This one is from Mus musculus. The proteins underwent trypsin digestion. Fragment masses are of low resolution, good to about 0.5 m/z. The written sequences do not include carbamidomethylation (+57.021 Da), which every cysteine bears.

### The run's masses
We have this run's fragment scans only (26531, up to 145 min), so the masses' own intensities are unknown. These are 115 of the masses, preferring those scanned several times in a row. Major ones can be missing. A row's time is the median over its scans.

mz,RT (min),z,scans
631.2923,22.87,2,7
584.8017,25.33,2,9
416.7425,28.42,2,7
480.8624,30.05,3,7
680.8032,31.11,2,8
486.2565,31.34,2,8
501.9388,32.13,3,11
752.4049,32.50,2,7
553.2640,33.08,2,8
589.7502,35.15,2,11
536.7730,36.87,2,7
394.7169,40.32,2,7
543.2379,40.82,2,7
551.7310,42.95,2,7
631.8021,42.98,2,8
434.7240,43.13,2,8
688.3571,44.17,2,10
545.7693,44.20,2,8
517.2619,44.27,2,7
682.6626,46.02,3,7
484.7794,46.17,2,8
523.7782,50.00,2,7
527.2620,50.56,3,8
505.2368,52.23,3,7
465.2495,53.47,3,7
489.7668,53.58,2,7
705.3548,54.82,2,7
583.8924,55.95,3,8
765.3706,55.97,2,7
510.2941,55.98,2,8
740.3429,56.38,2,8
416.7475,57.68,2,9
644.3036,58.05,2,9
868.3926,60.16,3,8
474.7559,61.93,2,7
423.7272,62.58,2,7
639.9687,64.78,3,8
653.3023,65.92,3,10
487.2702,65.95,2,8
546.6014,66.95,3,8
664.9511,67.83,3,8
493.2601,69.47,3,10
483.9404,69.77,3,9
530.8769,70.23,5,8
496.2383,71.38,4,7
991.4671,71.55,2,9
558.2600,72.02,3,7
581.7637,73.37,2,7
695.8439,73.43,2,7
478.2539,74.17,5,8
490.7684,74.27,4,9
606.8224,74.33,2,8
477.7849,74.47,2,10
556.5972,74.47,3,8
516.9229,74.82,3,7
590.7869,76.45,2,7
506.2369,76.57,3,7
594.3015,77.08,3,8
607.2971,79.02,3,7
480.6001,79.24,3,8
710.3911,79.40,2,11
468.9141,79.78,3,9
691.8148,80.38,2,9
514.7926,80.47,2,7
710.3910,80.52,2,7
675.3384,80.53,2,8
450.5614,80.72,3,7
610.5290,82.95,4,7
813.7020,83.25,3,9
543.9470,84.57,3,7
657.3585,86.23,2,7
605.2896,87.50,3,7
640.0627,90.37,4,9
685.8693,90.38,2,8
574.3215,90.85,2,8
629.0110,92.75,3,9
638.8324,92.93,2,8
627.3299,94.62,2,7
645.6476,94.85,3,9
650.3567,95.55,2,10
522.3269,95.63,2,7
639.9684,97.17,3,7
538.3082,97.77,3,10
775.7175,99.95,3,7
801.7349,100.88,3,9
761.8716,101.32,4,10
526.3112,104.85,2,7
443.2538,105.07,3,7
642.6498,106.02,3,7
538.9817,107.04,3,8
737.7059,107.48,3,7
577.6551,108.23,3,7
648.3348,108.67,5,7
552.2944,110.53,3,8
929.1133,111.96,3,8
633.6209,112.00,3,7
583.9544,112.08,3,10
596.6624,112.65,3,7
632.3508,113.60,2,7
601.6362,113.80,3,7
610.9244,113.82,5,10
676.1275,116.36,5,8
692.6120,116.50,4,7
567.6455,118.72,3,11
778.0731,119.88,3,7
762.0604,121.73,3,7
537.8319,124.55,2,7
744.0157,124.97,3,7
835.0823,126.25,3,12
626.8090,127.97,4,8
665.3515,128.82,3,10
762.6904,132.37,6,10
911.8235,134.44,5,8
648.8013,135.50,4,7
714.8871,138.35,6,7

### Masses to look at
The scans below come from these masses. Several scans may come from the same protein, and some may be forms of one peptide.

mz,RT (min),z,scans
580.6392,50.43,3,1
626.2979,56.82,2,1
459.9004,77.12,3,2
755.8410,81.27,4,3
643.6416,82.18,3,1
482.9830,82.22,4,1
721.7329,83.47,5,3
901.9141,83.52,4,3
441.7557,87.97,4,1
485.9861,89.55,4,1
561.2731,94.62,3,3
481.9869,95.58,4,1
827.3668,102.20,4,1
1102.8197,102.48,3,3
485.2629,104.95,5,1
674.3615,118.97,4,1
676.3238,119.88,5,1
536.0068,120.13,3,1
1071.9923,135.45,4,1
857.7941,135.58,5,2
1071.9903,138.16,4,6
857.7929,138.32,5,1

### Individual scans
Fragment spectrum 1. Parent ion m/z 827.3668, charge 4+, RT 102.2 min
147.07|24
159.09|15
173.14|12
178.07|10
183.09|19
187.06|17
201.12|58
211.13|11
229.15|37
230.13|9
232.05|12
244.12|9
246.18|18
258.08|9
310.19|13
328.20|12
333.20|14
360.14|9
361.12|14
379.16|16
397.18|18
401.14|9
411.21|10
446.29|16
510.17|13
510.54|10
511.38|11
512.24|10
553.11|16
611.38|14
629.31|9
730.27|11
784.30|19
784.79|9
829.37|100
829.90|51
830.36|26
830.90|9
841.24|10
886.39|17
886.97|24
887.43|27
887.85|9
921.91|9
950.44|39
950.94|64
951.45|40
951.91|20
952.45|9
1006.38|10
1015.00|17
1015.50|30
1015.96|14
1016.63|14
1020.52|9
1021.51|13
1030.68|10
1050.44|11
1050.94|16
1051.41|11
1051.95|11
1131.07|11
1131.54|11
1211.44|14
Peak identities: 147.07 y1 | 246.18 y2 | 333.20 y3 | 446.29 y4 | 1020.52 y9 | 829.37 y14++ | 886.39 y15++ | 921.91 y16++ | 950.44 y17++ | 1015.00 y18++ | 1050.94 y19++ | 229.15 b2 | 328.20 b3 | 629.31 b6 | 887.43 b8 | 211.13 b2-H2O | 310.19 b3-H2O | 397.18 b4-H2O | 611.38 b6-H2O | 201.12 a2
Assignment: EVVSLTEECCAEGADPTCYDTRTSELSVK [0.99]
Source protein: Vitamin D-binding protein (Gc, P21614)

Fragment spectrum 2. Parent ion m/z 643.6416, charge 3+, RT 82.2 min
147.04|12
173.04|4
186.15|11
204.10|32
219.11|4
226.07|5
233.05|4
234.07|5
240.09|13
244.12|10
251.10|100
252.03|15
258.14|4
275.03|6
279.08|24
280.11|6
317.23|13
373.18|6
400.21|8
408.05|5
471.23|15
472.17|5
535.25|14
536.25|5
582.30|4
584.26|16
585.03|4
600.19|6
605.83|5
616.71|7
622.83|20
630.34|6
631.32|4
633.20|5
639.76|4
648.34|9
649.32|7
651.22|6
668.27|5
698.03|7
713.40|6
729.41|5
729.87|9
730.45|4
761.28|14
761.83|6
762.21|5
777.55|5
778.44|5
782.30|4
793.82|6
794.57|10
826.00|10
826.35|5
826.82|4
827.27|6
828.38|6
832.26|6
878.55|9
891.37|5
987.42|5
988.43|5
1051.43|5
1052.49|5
Peak identities: 147.04 y1 | 204.10 y2 | 317.23 y3 | 535.25 y5 | 648.34 y6 | 891.37 y8 | 1051.43 y9 | 639.76 y11++ | 826.00 y14++ | 279.08 b2 | 408.05 b3 | 651.22 b5 | 186.15 y2-H2O | 630.34 y6-H2O | 633.20 b5-H2O | 251.10 a2 | 761.28 b6-H2O or y13++
Assignment: DYEKDKVCNELAM[Oxidation]LGK [0.99]
Source protein: Vitamin D-binding protein (Gc, P21614)

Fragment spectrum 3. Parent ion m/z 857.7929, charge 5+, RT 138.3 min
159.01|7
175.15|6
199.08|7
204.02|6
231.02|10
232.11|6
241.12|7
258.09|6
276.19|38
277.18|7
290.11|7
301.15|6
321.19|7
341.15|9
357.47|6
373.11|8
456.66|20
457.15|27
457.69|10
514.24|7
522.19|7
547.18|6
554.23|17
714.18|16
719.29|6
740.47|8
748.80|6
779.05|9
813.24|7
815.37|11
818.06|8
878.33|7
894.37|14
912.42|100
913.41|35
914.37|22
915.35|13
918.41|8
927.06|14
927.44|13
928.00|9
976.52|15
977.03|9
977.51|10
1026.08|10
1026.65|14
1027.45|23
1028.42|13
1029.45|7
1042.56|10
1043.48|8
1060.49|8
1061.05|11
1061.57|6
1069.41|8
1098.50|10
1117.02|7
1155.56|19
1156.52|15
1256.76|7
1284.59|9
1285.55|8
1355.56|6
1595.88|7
Peak identities: 175.15 y1 | 554.23 y4 | 714.18 y5 | 815.37 y6 | 912.42 y7 | 456.66 y7++ | 1027.45 y8 | 514.24 y8++ | 1098.50 y9 | 1155.56 y10 | 1284.59 y11 | 1355.56 y12 | 1042.56 b9 | 1595.88 b14 | 927.06 b16++ | 976.52 b17++ | 1026.08 b18++ | 1069.41 b19++ | 894.37 y7-H2O | 1060.49 b19-H2O++ | 276.19 y2 or b2 | 913.41 y7 M+1 | 1028.42 y8 M+1 | 1043.48 b9 M+1 | 1156.52 y10 M+1 | 1285.55 y11 M+1
Assignment: KFSSSTFEQVNQLVKEVVSLTEECCAEGADPTCYDTR [0.99]
Source protein: Vitamin D-binding protein (Gc, P21614)

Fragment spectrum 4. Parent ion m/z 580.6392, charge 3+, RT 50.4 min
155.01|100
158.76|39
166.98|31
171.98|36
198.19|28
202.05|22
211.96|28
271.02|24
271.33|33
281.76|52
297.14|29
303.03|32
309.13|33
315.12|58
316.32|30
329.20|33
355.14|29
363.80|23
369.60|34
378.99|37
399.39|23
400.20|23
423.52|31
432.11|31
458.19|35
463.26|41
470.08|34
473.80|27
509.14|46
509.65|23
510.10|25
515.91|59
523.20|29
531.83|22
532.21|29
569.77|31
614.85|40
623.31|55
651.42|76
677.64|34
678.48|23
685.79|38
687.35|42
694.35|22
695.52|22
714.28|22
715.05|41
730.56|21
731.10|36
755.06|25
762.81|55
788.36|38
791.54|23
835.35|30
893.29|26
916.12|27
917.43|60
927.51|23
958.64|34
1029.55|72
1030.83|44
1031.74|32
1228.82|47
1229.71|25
Peak identities: 303.03 y2 | 432.11 y3 | 788.36 y6 | 1029.55 y8 | 1228.82 y10 | 614.85 y10++ | 685.79 y12++ | 714.28 y13++ | 762.81 y14++ | 509.14 y14+++ | 791.54 y15++ | 835.35 y16++ | 198.19 b3-H2O | 532.21 b12-H2O++ | 1229.71 y10 M+1
Assignment: ASGPGAAAQIQEVKEQR [0.99]
Source protein: Band 3 anion transport protein (Slc4a1, P04919)

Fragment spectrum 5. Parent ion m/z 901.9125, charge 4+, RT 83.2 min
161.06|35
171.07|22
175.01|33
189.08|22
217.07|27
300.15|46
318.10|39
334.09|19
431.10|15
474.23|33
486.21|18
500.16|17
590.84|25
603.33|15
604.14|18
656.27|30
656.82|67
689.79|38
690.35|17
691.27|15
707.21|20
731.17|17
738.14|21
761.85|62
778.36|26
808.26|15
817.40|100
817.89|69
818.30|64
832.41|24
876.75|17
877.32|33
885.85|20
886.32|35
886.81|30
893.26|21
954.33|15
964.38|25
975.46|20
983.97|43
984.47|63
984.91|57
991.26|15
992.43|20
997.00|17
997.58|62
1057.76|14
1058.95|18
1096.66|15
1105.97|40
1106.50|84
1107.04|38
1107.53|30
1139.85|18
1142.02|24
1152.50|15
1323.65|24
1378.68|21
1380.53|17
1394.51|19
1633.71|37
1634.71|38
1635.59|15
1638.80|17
Peak identities: 175.01 y1 | 474.23 y4 | 603.33 y5 | 731.17 y6 | 1152.50 y9 | 1378.68 y11 | 689.79 y11++ | 1633.71 y14 | 817.40 y14++ | 885.85 y15++ | 983.97 y17++ | 656.27 y17+++ | 1057.76 y18++ | 1106.50 y19++ | 1142.02 y20++ | 954.33 y25+++ | 997.00 y26+++ | 1058.95 y28+++ | 1096.66 y29+++ | 1139.85 y30+++ | 189.08 b2 | 318.10 b3 | 431.10 b4 | 1323.65 b12 | 1394.51 b13 | 1638.80 b15 | 171.07 b2-H2O | 500.16 b5-H2O | 161.06 a2 | 964.38 a9 | 832.41 y7 or b8 | 992.43 y8 or b9 | 1634.71 y14 M+1
Assignment: TSELSVKSCESDAPFPVHPGTPECCTKEGLER [0.99]
Source protein: Vitamin D-binding protein (Gc, P21614)

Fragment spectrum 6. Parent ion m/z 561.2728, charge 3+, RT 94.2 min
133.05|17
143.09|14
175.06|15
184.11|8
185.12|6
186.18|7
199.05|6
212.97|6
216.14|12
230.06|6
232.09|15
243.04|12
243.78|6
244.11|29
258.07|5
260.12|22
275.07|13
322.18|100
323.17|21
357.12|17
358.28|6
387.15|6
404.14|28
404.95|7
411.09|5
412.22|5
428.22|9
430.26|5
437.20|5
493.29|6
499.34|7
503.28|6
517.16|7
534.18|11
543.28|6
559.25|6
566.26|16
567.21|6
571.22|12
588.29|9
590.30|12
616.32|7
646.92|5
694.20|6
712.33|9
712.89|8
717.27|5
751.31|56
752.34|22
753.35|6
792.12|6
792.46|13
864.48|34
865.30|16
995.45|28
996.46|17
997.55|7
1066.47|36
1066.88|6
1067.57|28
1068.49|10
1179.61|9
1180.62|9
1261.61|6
Peak identities: 175.06 y1 | 322.18 y2 | 437.20 y3 | 566.26 y4 | 694.20 y5 | 751.31 y6 | 864.48 y7 | 995.45 y8 | 1066.47 y9 | 534.18 y9++ | 1179.61 y10 | 590.30 y10++ | 712.33 y12++ | 792.12 y13++ | 260.12 b2 | 503.28 b4 | 616.32 b5 | 559.25 b10++ | 357.12 b3-NH3 | 232.09 a2 | 588.29 a5 | 567.21 y4 M+1 | 752.34 y6 M+1 | 865.30 y7 M+1 | 996.46 y8 M+1
Assignment: VCNELAMLGKEDFR [0.99]
Source protein: Vitamin D-binding protein (Gc, P21614)

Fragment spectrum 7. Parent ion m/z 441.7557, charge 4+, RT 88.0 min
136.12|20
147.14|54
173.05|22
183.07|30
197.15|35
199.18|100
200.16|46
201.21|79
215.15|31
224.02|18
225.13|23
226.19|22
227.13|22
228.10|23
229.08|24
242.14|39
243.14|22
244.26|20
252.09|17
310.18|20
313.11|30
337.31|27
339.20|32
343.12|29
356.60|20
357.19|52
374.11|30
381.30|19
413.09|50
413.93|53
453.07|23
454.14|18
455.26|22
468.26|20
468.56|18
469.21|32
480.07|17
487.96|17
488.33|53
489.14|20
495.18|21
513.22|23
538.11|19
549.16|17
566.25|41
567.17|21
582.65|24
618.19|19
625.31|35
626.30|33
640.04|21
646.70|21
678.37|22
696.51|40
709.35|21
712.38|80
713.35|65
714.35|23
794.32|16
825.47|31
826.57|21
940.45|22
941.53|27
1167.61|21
Peak identities: 147.14 y1 | 374.11 y3 | 488.33 y4 | 625.31 y5 | 712.38 y6 | 825.47 y7 | 940.45 y8 | 1167.61 y10 | 468.26 b4 | 242.14 y2-H2O | 337.31 b3-H2O | 199.18 a2 | 356.60 y6++ or b6++ | 413.09 b7++ or y7++ | 489.14 y4 M+1 | 826.57 y7 M+1
Assignment: LIKLENLDLSHNNLK [0.99]
Source protein: Platelet glycoprotein Ib alpha chain (Gp1ba, O35930)

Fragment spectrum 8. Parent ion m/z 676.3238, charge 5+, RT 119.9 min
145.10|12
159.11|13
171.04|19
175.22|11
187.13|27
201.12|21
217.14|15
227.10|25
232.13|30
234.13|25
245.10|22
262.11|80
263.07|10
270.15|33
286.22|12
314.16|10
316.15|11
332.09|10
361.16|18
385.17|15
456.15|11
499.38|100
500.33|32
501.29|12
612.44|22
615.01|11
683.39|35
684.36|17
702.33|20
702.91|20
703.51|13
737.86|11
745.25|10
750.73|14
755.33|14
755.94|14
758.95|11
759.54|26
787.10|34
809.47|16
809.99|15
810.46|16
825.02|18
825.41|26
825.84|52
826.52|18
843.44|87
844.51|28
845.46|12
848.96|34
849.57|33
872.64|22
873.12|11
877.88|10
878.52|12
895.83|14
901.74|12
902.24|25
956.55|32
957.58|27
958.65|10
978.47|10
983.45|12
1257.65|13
Peak identities: -
Assignment: unidentified

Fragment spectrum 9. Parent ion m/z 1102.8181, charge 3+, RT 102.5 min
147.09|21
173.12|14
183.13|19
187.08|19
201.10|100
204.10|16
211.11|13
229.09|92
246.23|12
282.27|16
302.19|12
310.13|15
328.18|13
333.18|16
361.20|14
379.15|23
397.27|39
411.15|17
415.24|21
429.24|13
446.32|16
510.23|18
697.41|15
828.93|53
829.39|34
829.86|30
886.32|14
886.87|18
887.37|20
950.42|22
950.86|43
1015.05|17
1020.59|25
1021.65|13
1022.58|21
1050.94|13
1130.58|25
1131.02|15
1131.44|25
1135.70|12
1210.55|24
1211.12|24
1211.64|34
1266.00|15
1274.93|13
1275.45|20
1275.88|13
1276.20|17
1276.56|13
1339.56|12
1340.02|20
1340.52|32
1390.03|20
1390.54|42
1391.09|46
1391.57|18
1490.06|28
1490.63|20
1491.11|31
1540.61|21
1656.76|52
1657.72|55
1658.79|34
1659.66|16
The same neutral mass as scan 1, in a different charge state and at about the same time. Shared peaks include scan 1's y3, y4, y9, y14++, y15++, y17++, y18++ and y19++.
Peak identities: 147.09 y1 | 246.23 y2 | 333.18 y3 | 446.32 y4 | 1020.59 y9 | 1135.70 y10 | 1656.76 y14 | 828.93 y14++ | 886.87 y15++ | 950.86 y17++ | 1015.05 y18++ | 1050.94 y19++ | 1130.58 y20++ | 1210.55 y21++ | 1275.45 y22++ | 1340.02 y23++ | 1390.54 y24++ | 1490.06 y26++ | 229.09 b2 | 328.18 b3 | 415.24 b4 | 887.37 b8 | 429.24 y4-NH3 | 1266.00 y22-H2O++ | 211.11 b2-H2O | 310.13 b3-H2O | 397.27 b4-H2O | 510.23 b5-H2O | 201.10 a2 | 1021.65 y9 M+1 | 1657.72 y14 M+1
Assignment: EVVSLTEECCAEGADPTCYDTRTSELSVK [0.99]
Source protein: Vitamin D-binding protein (Gc, P21614)

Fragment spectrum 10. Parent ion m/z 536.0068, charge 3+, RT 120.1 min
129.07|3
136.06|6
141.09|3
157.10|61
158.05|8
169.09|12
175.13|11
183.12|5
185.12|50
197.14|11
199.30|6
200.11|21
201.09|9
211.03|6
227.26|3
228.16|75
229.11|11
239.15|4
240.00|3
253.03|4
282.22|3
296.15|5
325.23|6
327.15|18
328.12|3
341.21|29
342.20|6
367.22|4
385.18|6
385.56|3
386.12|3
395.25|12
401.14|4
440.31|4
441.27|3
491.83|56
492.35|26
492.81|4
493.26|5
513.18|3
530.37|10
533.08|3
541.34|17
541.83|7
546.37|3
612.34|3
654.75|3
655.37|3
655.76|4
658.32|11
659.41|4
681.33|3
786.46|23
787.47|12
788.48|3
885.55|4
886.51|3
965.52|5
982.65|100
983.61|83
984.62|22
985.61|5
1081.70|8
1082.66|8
Peak identities: 175.13 y1 | 530.37 y4 | 658.32 y5 | 786.46 y6 | 885.55 y7 | 982.65 y8 | 491.83 y8++ | 1081.70 y9 | 541.34 y9++ | 185.12 b2 | 395.25 b4-NH3 | 157.10 a2 or y1-H2O | 659.41 y5 M+1 | 787.47 y6 M+1
Assignment: ALLNLVPVQKELLR [0.99]
Source protein: Band 3 anion transport protein (Slc4a1, P04919)

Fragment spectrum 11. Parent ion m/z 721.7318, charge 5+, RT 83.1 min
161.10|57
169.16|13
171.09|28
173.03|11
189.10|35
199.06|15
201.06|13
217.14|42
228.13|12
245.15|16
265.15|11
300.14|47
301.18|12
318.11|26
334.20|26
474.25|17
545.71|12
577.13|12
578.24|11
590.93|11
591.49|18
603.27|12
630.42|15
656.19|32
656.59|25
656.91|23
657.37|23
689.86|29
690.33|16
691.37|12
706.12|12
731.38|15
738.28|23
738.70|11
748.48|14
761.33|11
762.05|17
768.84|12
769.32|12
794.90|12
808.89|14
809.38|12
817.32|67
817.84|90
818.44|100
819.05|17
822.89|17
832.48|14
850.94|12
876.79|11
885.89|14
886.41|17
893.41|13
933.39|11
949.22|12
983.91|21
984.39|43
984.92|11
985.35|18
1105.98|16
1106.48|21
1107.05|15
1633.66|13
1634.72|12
The same neutral mass as scan 5, in a different charge state and at about the same time. The peaks in common include that scan's y6, y11++, y14, y14++, y15++, y17++, y17+++ and y19++.
Peak identities: 474.25 y4 | 603.27 y5 | 731.38 y6 | 689.86 y11++ | 768.84 y13++ | 1633.66 y14 | 817.84 y14++ | 885.89 y15++ | 984.39 y17++ | 656.59 y17+++ | 1106.48 y19++ | 189.10 b2 | 318.11 b3 | 818.44 b23+++ | 171.09 b2-H2O | 300.14 b3-H2O | 161.10 a2 | 832.48 y7 or b8 | 1634.72 y14 M+1
Assignment: TSELSVKSCESDAPFPVHPGTPECCTKEGLER [0.90]
Source protein: Vitamin D-binding protein (Gc, P21614)

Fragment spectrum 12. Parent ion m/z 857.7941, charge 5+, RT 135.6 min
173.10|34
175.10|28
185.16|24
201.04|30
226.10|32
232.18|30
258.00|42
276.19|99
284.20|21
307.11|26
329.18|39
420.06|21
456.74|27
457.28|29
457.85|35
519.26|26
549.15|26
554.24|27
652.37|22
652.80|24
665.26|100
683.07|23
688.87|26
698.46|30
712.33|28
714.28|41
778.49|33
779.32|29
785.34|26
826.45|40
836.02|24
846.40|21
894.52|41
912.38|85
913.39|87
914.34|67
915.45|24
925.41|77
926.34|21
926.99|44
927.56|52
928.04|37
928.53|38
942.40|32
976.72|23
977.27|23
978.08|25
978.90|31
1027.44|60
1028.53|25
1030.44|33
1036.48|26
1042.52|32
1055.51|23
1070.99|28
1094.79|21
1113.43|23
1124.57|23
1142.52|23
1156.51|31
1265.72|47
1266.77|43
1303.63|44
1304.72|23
The same precursor as scan 3, but 3 min earlier. Recurring here: that scan's b16++, b17++, y1, y4, y5, y7, y7++ and y8.
Peak identities: 175.10 y1 | 554.24 y4 | 714.28 y5 | 912.38 y7 | 456.74 y7++ | 1027.44 y8 | 226.10 b4++ | 785.34 b7 | 457.85 b8++ | 1042.52 b9 | 926.99 b16++ | 976.72 b17++ | 519.26 b5-H2O | 276.19 y2 or b2 | 1124.57 b10-NH3 or y29+++ | 1028.53 y8 M+1
Assignment: KFSSSTFEQVNQLVKEVVSLTEECCAEGADPTCYDTR [0.90]
Source protein: Vitamin D-binding protein (Gc, P21614)

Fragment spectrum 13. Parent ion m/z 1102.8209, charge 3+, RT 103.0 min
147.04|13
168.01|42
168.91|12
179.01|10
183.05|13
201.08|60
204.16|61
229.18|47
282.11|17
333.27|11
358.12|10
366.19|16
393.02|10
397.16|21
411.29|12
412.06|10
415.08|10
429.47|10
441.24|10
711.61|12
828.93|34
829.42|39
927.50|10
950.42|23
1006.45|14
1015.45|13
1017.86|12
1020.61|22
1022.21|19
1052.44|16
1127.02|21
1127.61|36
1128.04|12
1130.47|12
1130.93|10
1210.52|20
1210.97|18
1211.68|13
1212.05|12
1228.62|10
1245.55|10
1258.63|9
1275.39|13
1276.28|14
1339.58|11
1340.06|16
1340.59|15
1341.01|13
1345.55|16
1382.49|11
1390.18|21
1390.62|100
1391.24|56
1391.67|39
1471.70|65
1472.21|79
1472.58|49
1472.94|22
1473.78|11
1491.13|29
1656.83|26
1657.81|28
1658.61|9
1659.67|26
The same neutral mass as scan 1, in a different charge state. Shared peaks include that scan's b2, y1, y3, y9, y14++, y17++ and y18++.
Peak identities: 147.04 y1 | 333.27 y3 | 1020.61 y9 | 1656.83 y14 | 828.93 y14++ | 950.42 y17++ | 1015.45 y18++ | 1130.47 y20++ | 1210.52 y21++ | 1275.39 y22++ | 1339.58 y23++ | 1390.18 y24++ | 229.18 b2 | 415.08 b4 | 397.16 b4-H2O | 201.08 a2 | 1657.81 y14 M+1
Assignment: EVVSLTEECCAEGADPTCYDTRTSELSVK [0.90]
Source protein: Vitamin D-binding protein (Gc, P21614)

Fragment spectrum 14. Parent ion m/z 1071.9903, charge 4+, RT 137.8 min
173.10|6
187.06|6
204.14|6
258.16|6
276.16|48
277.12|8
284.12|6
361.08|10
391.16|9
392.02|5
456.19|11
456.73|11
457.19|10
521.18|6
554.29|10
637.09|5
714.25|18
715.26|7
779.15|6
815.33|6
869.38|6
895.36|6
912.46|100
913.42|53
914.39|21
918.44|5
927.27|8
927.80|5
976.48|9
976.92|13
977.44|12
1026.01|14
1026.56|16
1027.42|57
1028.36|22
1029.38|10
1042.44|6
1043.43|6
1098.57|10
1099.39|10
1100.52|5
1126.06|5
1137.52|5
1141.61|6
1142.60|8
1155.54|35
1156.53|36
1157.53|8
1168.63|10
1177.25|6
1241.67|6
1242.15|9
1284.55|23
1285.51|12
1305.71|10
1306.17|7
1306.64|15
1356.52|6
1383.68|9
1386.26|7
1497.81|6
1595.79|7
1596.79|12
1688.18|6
Same neutral mass as scan 12, at another charge, but 2 min later. The peaks in common include scan 12's b9, b16++, b17++, y4, y5, y7, y7++ and y8.
Peak identities: 391.16 y3 | 554.29 y4 | 714.25 y5 | 815.33 y6 | 912.46 y7 | 456.73 y7++ | 1027.42 y8 | 1098.57 y9 | 1155.54 y10 | 1284.55 y11 | 1042.44 b9 | 1141.61 b10 | 1383.68 b12 | 1595.79 b14 | 927.27 b16++ | 976.92 b17++ | 1026.01 b18++ | 1126.06 b20++ | 1305.71 b23++ | 977.44 b25+++ | 895.36 y7-NH3 | 1137.52 y10-H2O | 276.16 y2 or b2 | 715.26 y5 M+1 | 913.42 y7 M+1 | 1028.36 y8 M+1 | 1285.51 y11 M+1
Assignment: KFSSSTFEQVNQLVKEVVSLTEECCAEGADPTCYDTR [0.99]
Source protein: Vitamin D-binding protein (Gc, P21614)

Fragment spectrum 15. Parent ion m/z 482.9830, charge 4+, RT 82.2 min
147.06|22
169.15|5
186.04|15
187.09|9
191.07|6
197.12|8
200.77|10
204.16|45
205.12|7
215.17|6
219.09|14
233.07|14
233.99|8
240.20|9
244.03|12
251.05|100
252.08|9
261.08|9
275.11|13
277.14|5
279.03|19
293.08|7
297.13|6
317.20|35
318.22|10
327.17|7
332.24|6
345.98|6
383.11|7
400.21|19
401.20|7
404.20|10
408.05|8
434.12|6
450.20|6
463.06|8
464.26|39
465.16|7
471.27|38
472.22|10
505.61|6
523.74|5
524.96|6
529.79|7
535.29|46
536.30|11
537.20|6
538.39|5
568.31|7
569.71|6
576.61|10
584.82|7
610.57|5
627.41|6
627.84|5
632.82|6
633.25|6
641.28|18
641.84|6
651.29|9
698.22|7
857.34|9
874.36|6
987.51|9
Same neutral mass as scan 2, in a different charge state and at about the same time. Recurring here: scan 2's b2, b3, b5, y1, y2, y3 and y5.
Peak identities: 147.06 y1 | 204.16 y2 | 317.20 y3 | 464.26 y4 | 535.29 y5 | 279.03 b2 | 408.05 b3 | 651.29 b5 | 641.28 b10++ | 186.04 y2-H2O | 261.08 b2-H2O | 633.25 b5-H2O | 251.05 a2 | 465.16 y4 M+1
Assignment: DYEKDKVCNELAM[Oxidation]LGK [0.99]
Source protein: Vitamin D-binding protein (Gc, P21614)

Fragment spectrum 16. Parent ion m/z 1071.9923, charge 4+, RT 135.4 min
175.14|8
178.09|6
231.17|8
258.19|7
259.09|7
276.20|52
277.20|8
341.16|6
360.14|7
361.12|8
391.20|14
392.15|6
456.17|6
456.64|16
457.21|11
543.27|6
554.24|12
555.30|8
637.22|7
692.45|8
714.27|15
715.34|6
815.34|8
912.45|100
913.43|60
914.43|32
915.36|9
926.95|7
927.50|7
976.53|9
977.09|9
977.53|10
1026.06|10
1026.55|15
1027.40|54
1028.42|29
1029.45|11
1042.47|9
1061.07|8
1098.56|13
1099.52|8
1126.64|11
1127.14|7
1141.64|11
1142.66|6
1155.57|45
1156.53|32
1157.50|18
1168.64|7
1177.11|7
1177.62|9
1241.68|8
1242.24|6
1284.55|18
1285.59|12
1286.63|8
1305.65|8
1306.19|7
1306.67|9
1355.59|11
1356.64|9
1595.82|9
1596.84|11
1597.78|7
The same neutral mass as scan 12, at another charge and at about the same time. Recurring here: that scan's b16++, b17++, y1, y4, y5, y7, y7++ and y8.
Peak identities: 175.14 y1 | 391.20 y3 | 554.24 y4 | 714.27 y5 | 815.34 y6 | 912.45 y7 | 456.64 y7++ | 1027.40 y8 | 1098.56 y9 | 1155.57 y10 | 1284.55 y11 | 1355.59 y12 | 1042.47 b9 | 1141.64 b10 | 692.45 b12++ | 1595.82 b14 | 926.95 b16++ | 976.53 b17++ | 1026.06 b18++ | 1177.11 b21++ | 1305.65 b23++ | 977.53 b25+++ | 276.20 y2 or b2 | 715.34 y5 M+1 | 913.43 y7 M+1 | 1028.42 y8 M+1 | 1099.52 y9 M+1 | 1142.66 b10 M+1 | 1156.53 y10 M+1 | 1285.59 y11 M+1 | 1356.64 y12 M+1 | 1596.84 b14 M+1
Assignment: KFSSSTFEQVNQLVKEVVSLTEECCAEGADPTCYDTR [0.99]
Source protein: Vitamin D-binding protein (Gc, P21614)

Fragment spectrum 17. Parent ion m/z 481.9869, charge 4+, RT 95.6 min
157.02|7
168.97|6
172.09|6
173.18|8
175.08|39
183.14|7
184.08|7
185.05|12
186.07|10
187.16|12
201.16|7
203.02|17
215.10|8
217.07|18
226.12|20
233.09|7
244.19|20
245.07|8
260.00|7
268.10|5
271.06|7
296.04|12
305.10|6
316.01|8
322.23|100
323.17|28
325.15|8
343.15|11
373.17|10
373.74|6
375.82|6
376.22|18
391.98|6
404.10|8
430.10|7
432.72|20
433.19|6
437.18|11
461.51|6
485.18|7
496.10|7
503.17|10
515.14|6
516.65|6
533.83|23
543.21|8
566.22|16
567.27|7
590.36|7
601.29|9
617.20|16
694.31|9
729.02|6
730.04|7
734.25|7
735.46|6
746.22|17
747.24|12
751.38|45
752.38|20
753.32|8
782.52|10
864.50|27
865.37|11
Against scan 6, the neutral mass is about 243.12 Da heavier. Recurring here: scan 6's y2, y3, y4, y5, y6, y7, y9++ and y10++. Shifted by that mass: that scan's b2 to 503.17 (b4 here), b4 to 746.22 (b6 here).
Peak identities: 175.08 y1 | 322.23 y2 | 437.18 y3 | 566.22 y4 | 694.31 y5 | 751.38 y6 | 376.22 y6++ | 864.50 y7 | 432.72 y7++ | 533.83 y9++ | 590.36 y10++ | 244.19 b2 | 343.15 b3 | 172.09 b3++ | 503.17 b4 | 617.20 b5 | 746.22 b6 | 373.74 b6++ | 305.10 y2-NH3 | 226.12 b2-H2O | 325.15 b3-H2O | 485.18 b4-H2O | 567.27 y4 M+1 | 752.38 y6 M+1 | 865.37 y7 M+1
Assignment: DKVCNELAMLGKEDFR [0.99]
Source protein: Vitamin D-binding protein (Gc, P21614)

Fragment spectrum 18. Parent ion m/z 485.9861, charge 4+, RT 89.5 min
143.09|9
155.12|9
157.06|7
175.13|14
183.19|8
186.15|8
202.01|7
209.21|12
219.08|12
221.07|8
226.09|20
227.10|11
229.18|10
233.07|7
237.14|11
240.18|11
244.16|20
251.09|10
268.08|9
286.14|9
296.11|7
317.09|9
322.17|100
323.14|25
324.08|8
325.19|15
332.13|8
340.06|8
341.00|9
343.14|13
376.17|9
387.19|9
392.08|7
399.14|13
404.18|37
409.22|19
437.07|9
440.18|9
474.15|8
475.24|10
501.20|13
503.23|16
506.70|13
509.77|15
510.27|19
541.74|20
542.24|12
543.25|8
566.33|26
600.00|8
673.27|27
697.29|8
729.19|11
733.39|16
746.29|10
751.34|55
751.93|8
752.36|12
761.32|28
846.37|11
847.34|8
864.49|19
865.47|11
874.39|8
Compared with scan 17, this peptide measures about 16.00 Da heavier. Recurring here: scan 17's b6, y1, y2, y3, y4, y6, y6++ and y7. Shifted by that mass, divided by the ion's charge: scan 17's y9++ to 541.74.
Peak identities: 175.13 y1 | 322.17 y2 | 437.07 y3 | 219.08 y3++ | 566.33 y4 | 751.34 y6 | 376.17 y6++ | 864.49 y7 | 541.74 y9++ | 244.16 b2 | 343.14 b3 | 503.23 b4 | 746.29 b6 | 157.06 y1-H2O | 733.39 y6-H2O | 226.09 b2-H2O | 325.19 b3-H2O | 475.24 a4 | 865.47 y7 M+1
Assignment: DKVCNELAM[Oxidation]LGKEDFR [0.99]
Source protein: Vitamin D-binding protein (Gc, P21614)

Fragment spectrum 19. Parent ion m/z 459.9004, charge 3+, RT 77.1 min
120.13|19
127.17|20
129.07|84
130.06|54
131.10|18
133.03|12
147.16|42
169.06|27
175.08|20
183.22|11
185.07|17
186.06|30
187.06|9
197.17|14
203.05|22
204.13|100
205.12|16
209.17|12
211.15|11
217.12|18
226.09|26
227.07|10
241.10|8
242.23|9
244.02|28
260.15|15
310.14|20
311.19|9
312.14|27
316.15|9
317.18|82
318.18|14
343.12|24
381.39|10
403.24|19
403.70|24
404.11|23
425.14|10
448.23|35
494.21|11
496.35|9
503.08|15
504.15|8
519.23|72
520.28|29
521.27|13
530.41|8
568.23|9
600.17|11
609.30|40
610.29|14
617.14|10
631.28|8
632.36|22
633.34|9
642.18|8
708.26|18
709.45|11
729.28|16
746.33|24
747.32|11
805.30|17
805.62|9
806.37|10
Against scan 17, the neutral mass is about 547.24 Da lighter. The peaks in common include scan 17's b2, b3 and b6. Shifted by that mass, divided by the ion's charge: that scan's y5 to 147.16 (y1 here), y6 to 204.13 (y2 here), y7 to 317.18 (y3 here), y9++ to 260.15 (y5++ here).
Peak identities: 147.16 y1 | 204.13 y2 | 317.18 y3 | 448.23 y4 | 519.23 y5 | 260.15 y5++ | 632.36 y6 | 381.39 y7++ | 568.23 y10++ | 244.02 b2 | 343.12 b3 | 746.33 b6 | 129.07 y1-H2O | 186.06 y2-H2O | 226.09 b2-H2O | 520.28 y5 M+1 | 633.34 y6 M+1 | 747.32 b6 M+1
Assignment: DKVCNELAMLGK [0.99]
Source protein: Vitamin D-binding protein (Gc, P21614)

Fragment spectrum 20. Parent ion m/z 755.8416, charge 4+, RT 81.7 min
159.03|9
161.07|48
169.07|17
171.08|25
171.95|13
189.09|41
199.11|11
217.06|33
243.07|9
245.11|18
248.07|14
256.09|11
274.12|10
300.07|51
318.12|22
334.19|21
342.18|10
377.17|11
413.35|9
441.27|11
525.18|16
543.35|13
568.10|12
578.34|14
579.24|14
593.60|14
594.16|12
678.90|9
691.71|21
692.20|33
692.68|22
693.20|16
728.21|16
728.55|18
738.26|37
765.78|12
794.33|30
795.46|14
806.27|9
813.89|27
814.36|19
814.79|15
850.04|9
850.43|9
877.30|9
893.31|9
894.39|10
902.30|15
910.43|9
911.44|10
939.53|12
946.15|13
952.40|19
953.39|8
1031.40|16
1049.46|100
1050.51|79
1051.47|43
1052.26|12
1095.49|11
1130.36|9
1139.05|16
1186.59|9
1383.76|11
Compared with scan 5, this peptide measures about 584.28 Da lighter. Shared peaks include that scan's b2 and b3. Moved by the same mass, divided by the ion's charge: scan 5's y9 to 568.10 (y4 here), y11 to 794.33 (y6 here), y14 to 1049.46 (y9 here), y14++ to 525.18 (y9++ here), y17++ to 692.20 (y12++ here).
Peak identities: 248.07 y2 | 568.10 y4 | 794.33 y6 | 952.40 y8 | 1049.46 y9 | 525.18 y9++ | 1186.59 y10 | 692.20 y12++ | 813.89 y14++ | 189.09 b2 | 318.12 b3 | 1031.40 y9-H2O | 171.08 b2-H2O | 300.07 b3-H2O | 161.07 a2 | 795.46 y6 M+1 | 953.39 y8 M+1 | 1050.51 y9 M+1
Assignment: TSELSVKSCESDAPFPVHPGTPECCTK [0.90]
Source protein: Vitamin D-binding protein (Gc, P21614)

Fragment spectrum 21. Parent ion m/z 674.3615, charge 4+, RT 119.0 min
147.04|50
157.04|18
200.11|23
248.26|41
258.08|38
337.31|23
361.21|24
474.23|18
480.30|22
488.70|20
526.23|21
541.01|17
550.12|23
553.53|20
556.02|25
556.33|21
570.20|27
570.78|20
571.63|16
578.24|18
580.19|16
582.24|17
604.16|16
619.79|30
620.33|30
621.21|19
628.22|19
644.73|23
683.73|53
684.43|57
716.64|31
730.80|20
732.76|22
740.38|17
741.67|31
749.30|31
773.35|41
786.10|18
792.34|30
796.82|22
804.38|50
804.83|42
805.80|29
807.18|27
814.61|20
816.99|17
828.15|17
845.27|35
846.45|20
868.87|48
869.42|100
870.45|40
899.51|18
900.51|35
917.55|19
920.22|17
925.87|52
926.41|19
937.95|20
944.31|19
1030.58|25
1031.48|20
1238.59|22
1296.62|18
Peak identities: 147.04 y1 | 248.26 y2 | 361.21 y3 | 474.23 y4 | 716.64 y6 | 845.27 y7 | 556.02 y14+++ | 258.08 b3 | 899.51 b8 | 1030.58 b9 | 1238.59 b11 | 619.79 b11++ | 683.73 b12++ | 740.38 b13++ | 804.38 b14++ | 869.42 b15++ | 925.87 b16++ | 846.45 y7 M+1 | 1031.48 b9 M+1
Assignment: SGLLQRDEMHAQLQELENKILTK [0.99]
Source protein: SUN domain-containing protein 2 (Sun2, Q8BJS4)

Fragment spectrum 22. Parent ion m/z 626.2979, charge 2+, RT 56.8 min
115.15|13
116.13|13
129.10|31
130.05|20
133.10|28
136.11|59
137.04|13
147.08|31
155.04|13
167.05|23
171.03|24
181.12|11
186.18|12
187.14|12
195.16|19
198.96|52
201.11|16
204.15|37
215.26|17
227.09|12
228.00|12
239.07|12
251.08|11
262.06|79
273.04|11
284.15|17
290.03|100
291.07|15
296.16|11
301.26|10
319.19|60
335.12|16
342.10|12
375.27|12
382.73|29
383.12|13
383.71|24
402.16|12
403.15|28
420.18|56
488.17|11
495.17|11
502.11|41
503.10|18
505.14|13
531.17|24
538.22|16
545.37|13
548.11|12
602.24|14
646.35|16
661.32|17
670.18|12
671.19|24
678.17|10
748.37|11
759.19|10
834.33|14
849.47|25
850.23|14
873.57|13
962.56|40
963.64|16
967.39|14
Peak identities: 147.08 y1 | 204.15 y2 | 319.19 y3 | 420.18 y4 | 661.32 y6 | 748.37 y7 | 849.47 y8 | 962.56 y9 | 290.03 b2 | 403.15 b3 | 129.10 y1-H2O | 187.14 y2-NH3 | 402.16 y4-H2O | 133.10 a1 | 262.06 a2 | 963.64 y9 M+1
Assignment: CELTSLQTN[Deamidated]GK [0.99]
Source protein: Platelet glycoprotein Ib alpha chain (Gp1ba, O35930)

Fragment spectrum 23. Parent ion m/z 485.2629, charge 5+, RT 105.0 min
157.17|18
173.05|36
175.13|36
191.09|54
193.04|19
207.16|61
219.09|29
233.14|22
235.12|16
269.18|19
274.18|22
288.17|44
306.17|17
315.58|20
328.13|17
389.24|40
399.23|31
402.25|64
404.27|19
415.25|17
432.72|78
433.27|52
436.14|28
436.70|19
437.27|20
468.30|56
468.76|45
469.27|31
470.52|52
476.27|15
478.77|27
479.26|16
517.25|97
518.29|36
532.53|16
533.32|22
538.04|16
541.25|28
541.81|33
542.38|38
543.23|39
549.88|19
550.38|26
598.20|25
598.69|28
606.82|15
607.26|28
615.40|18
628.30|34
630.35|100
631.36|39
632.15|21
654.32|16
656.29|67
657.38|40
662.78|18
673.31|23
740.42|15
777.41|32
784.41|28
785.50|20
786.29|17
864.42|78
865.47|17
Peak identities: -
Assignment: unassigned

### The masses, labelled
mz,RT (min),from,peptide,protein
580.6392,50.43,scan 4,ASGPGAAAQIQEVKEQR,Slc4a1
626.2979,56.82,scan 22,CELTSLQTN[Deamidated]GK,Gp1ba
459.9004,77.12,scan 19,DKVCNELAMLGK,Gc
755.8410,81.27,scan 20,TSELSVKSCESDAPFPVHPGTPECCTK,Gc
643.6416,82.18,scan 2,DYEKDKVCNELAM[Oxidation]LGK,Gc
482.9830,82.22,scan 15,DYEKDKVCNELAM[Oxidation]LGK,Gc
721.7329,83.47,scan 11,TSELSVKSCESDAPFPVHPGTPECCTKEGLER,Gc
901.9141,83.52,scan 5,TSELSVKSCESDAPFPVHPGTPECCTKEGLER,Gc
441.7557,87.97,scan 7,LIKLENLDLSHNNLK,Gp1ba
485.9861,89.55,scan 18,DKVCNELAM[Oxidation]LGKEDFR,Gc
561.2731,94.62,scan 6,VCNELAMLGKEDFR,Gc
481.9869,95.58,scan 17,DKVCNELAMLGKEDFR,Gc
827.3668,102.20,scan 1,EVVSLTEECCAEGADPTCYDTRTSELSVK,Gc
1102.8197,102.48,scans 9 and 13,EVVSLTEECCAEGADPTCYDTRTSELSVK,Gc
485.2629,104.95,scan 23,unknown,-
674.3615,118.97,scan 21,SGLLQRDEMHAQLQELENKILTK,Sun2
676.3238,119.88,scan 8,unknown,-
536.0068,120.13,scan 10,ALLNLVPVQKELLR,Slc4a1
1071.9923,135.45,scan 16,KFSSSTFEQVNQLVKEVVSLTEECCAEGADPTCYDTR,Gc
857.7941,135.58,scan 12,KFSSSTFEQVNQLVKEVVSLTEECCAEGADPTCYDTR,Gc
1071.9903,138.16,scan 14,KFSSSTFEQVNQLVKEVVSLTEECCAEGADPTCYDTR,Gc
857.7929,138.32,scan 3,KFSSSTFEQVNQLVKEVVSLTEECCAEGADPTCYDTR,Gc

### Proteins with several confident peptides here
- Scans 1, 2, 3, 5, 6, 9, 11, 12, 13, 14, 15, 16, 17, 18, 19 and 20: 8 peptides of Vitamin D-binding protein (Gc, P21614). These scans cover residues 22-41 and 51-119 of its 476 residues.
- Scans 4 and 10: 2 peptides of Band 3 anion transport protein (Slc4a1, P04919). These scans cover residues 344-357 and 762-778 of its 929 residues.
- Scans 7 and 22: 2 peptides of Platelet glycoprotein Ib alpha chain (Gp1ba, O35930). These scans cover residues 81-106 of its 734 residues.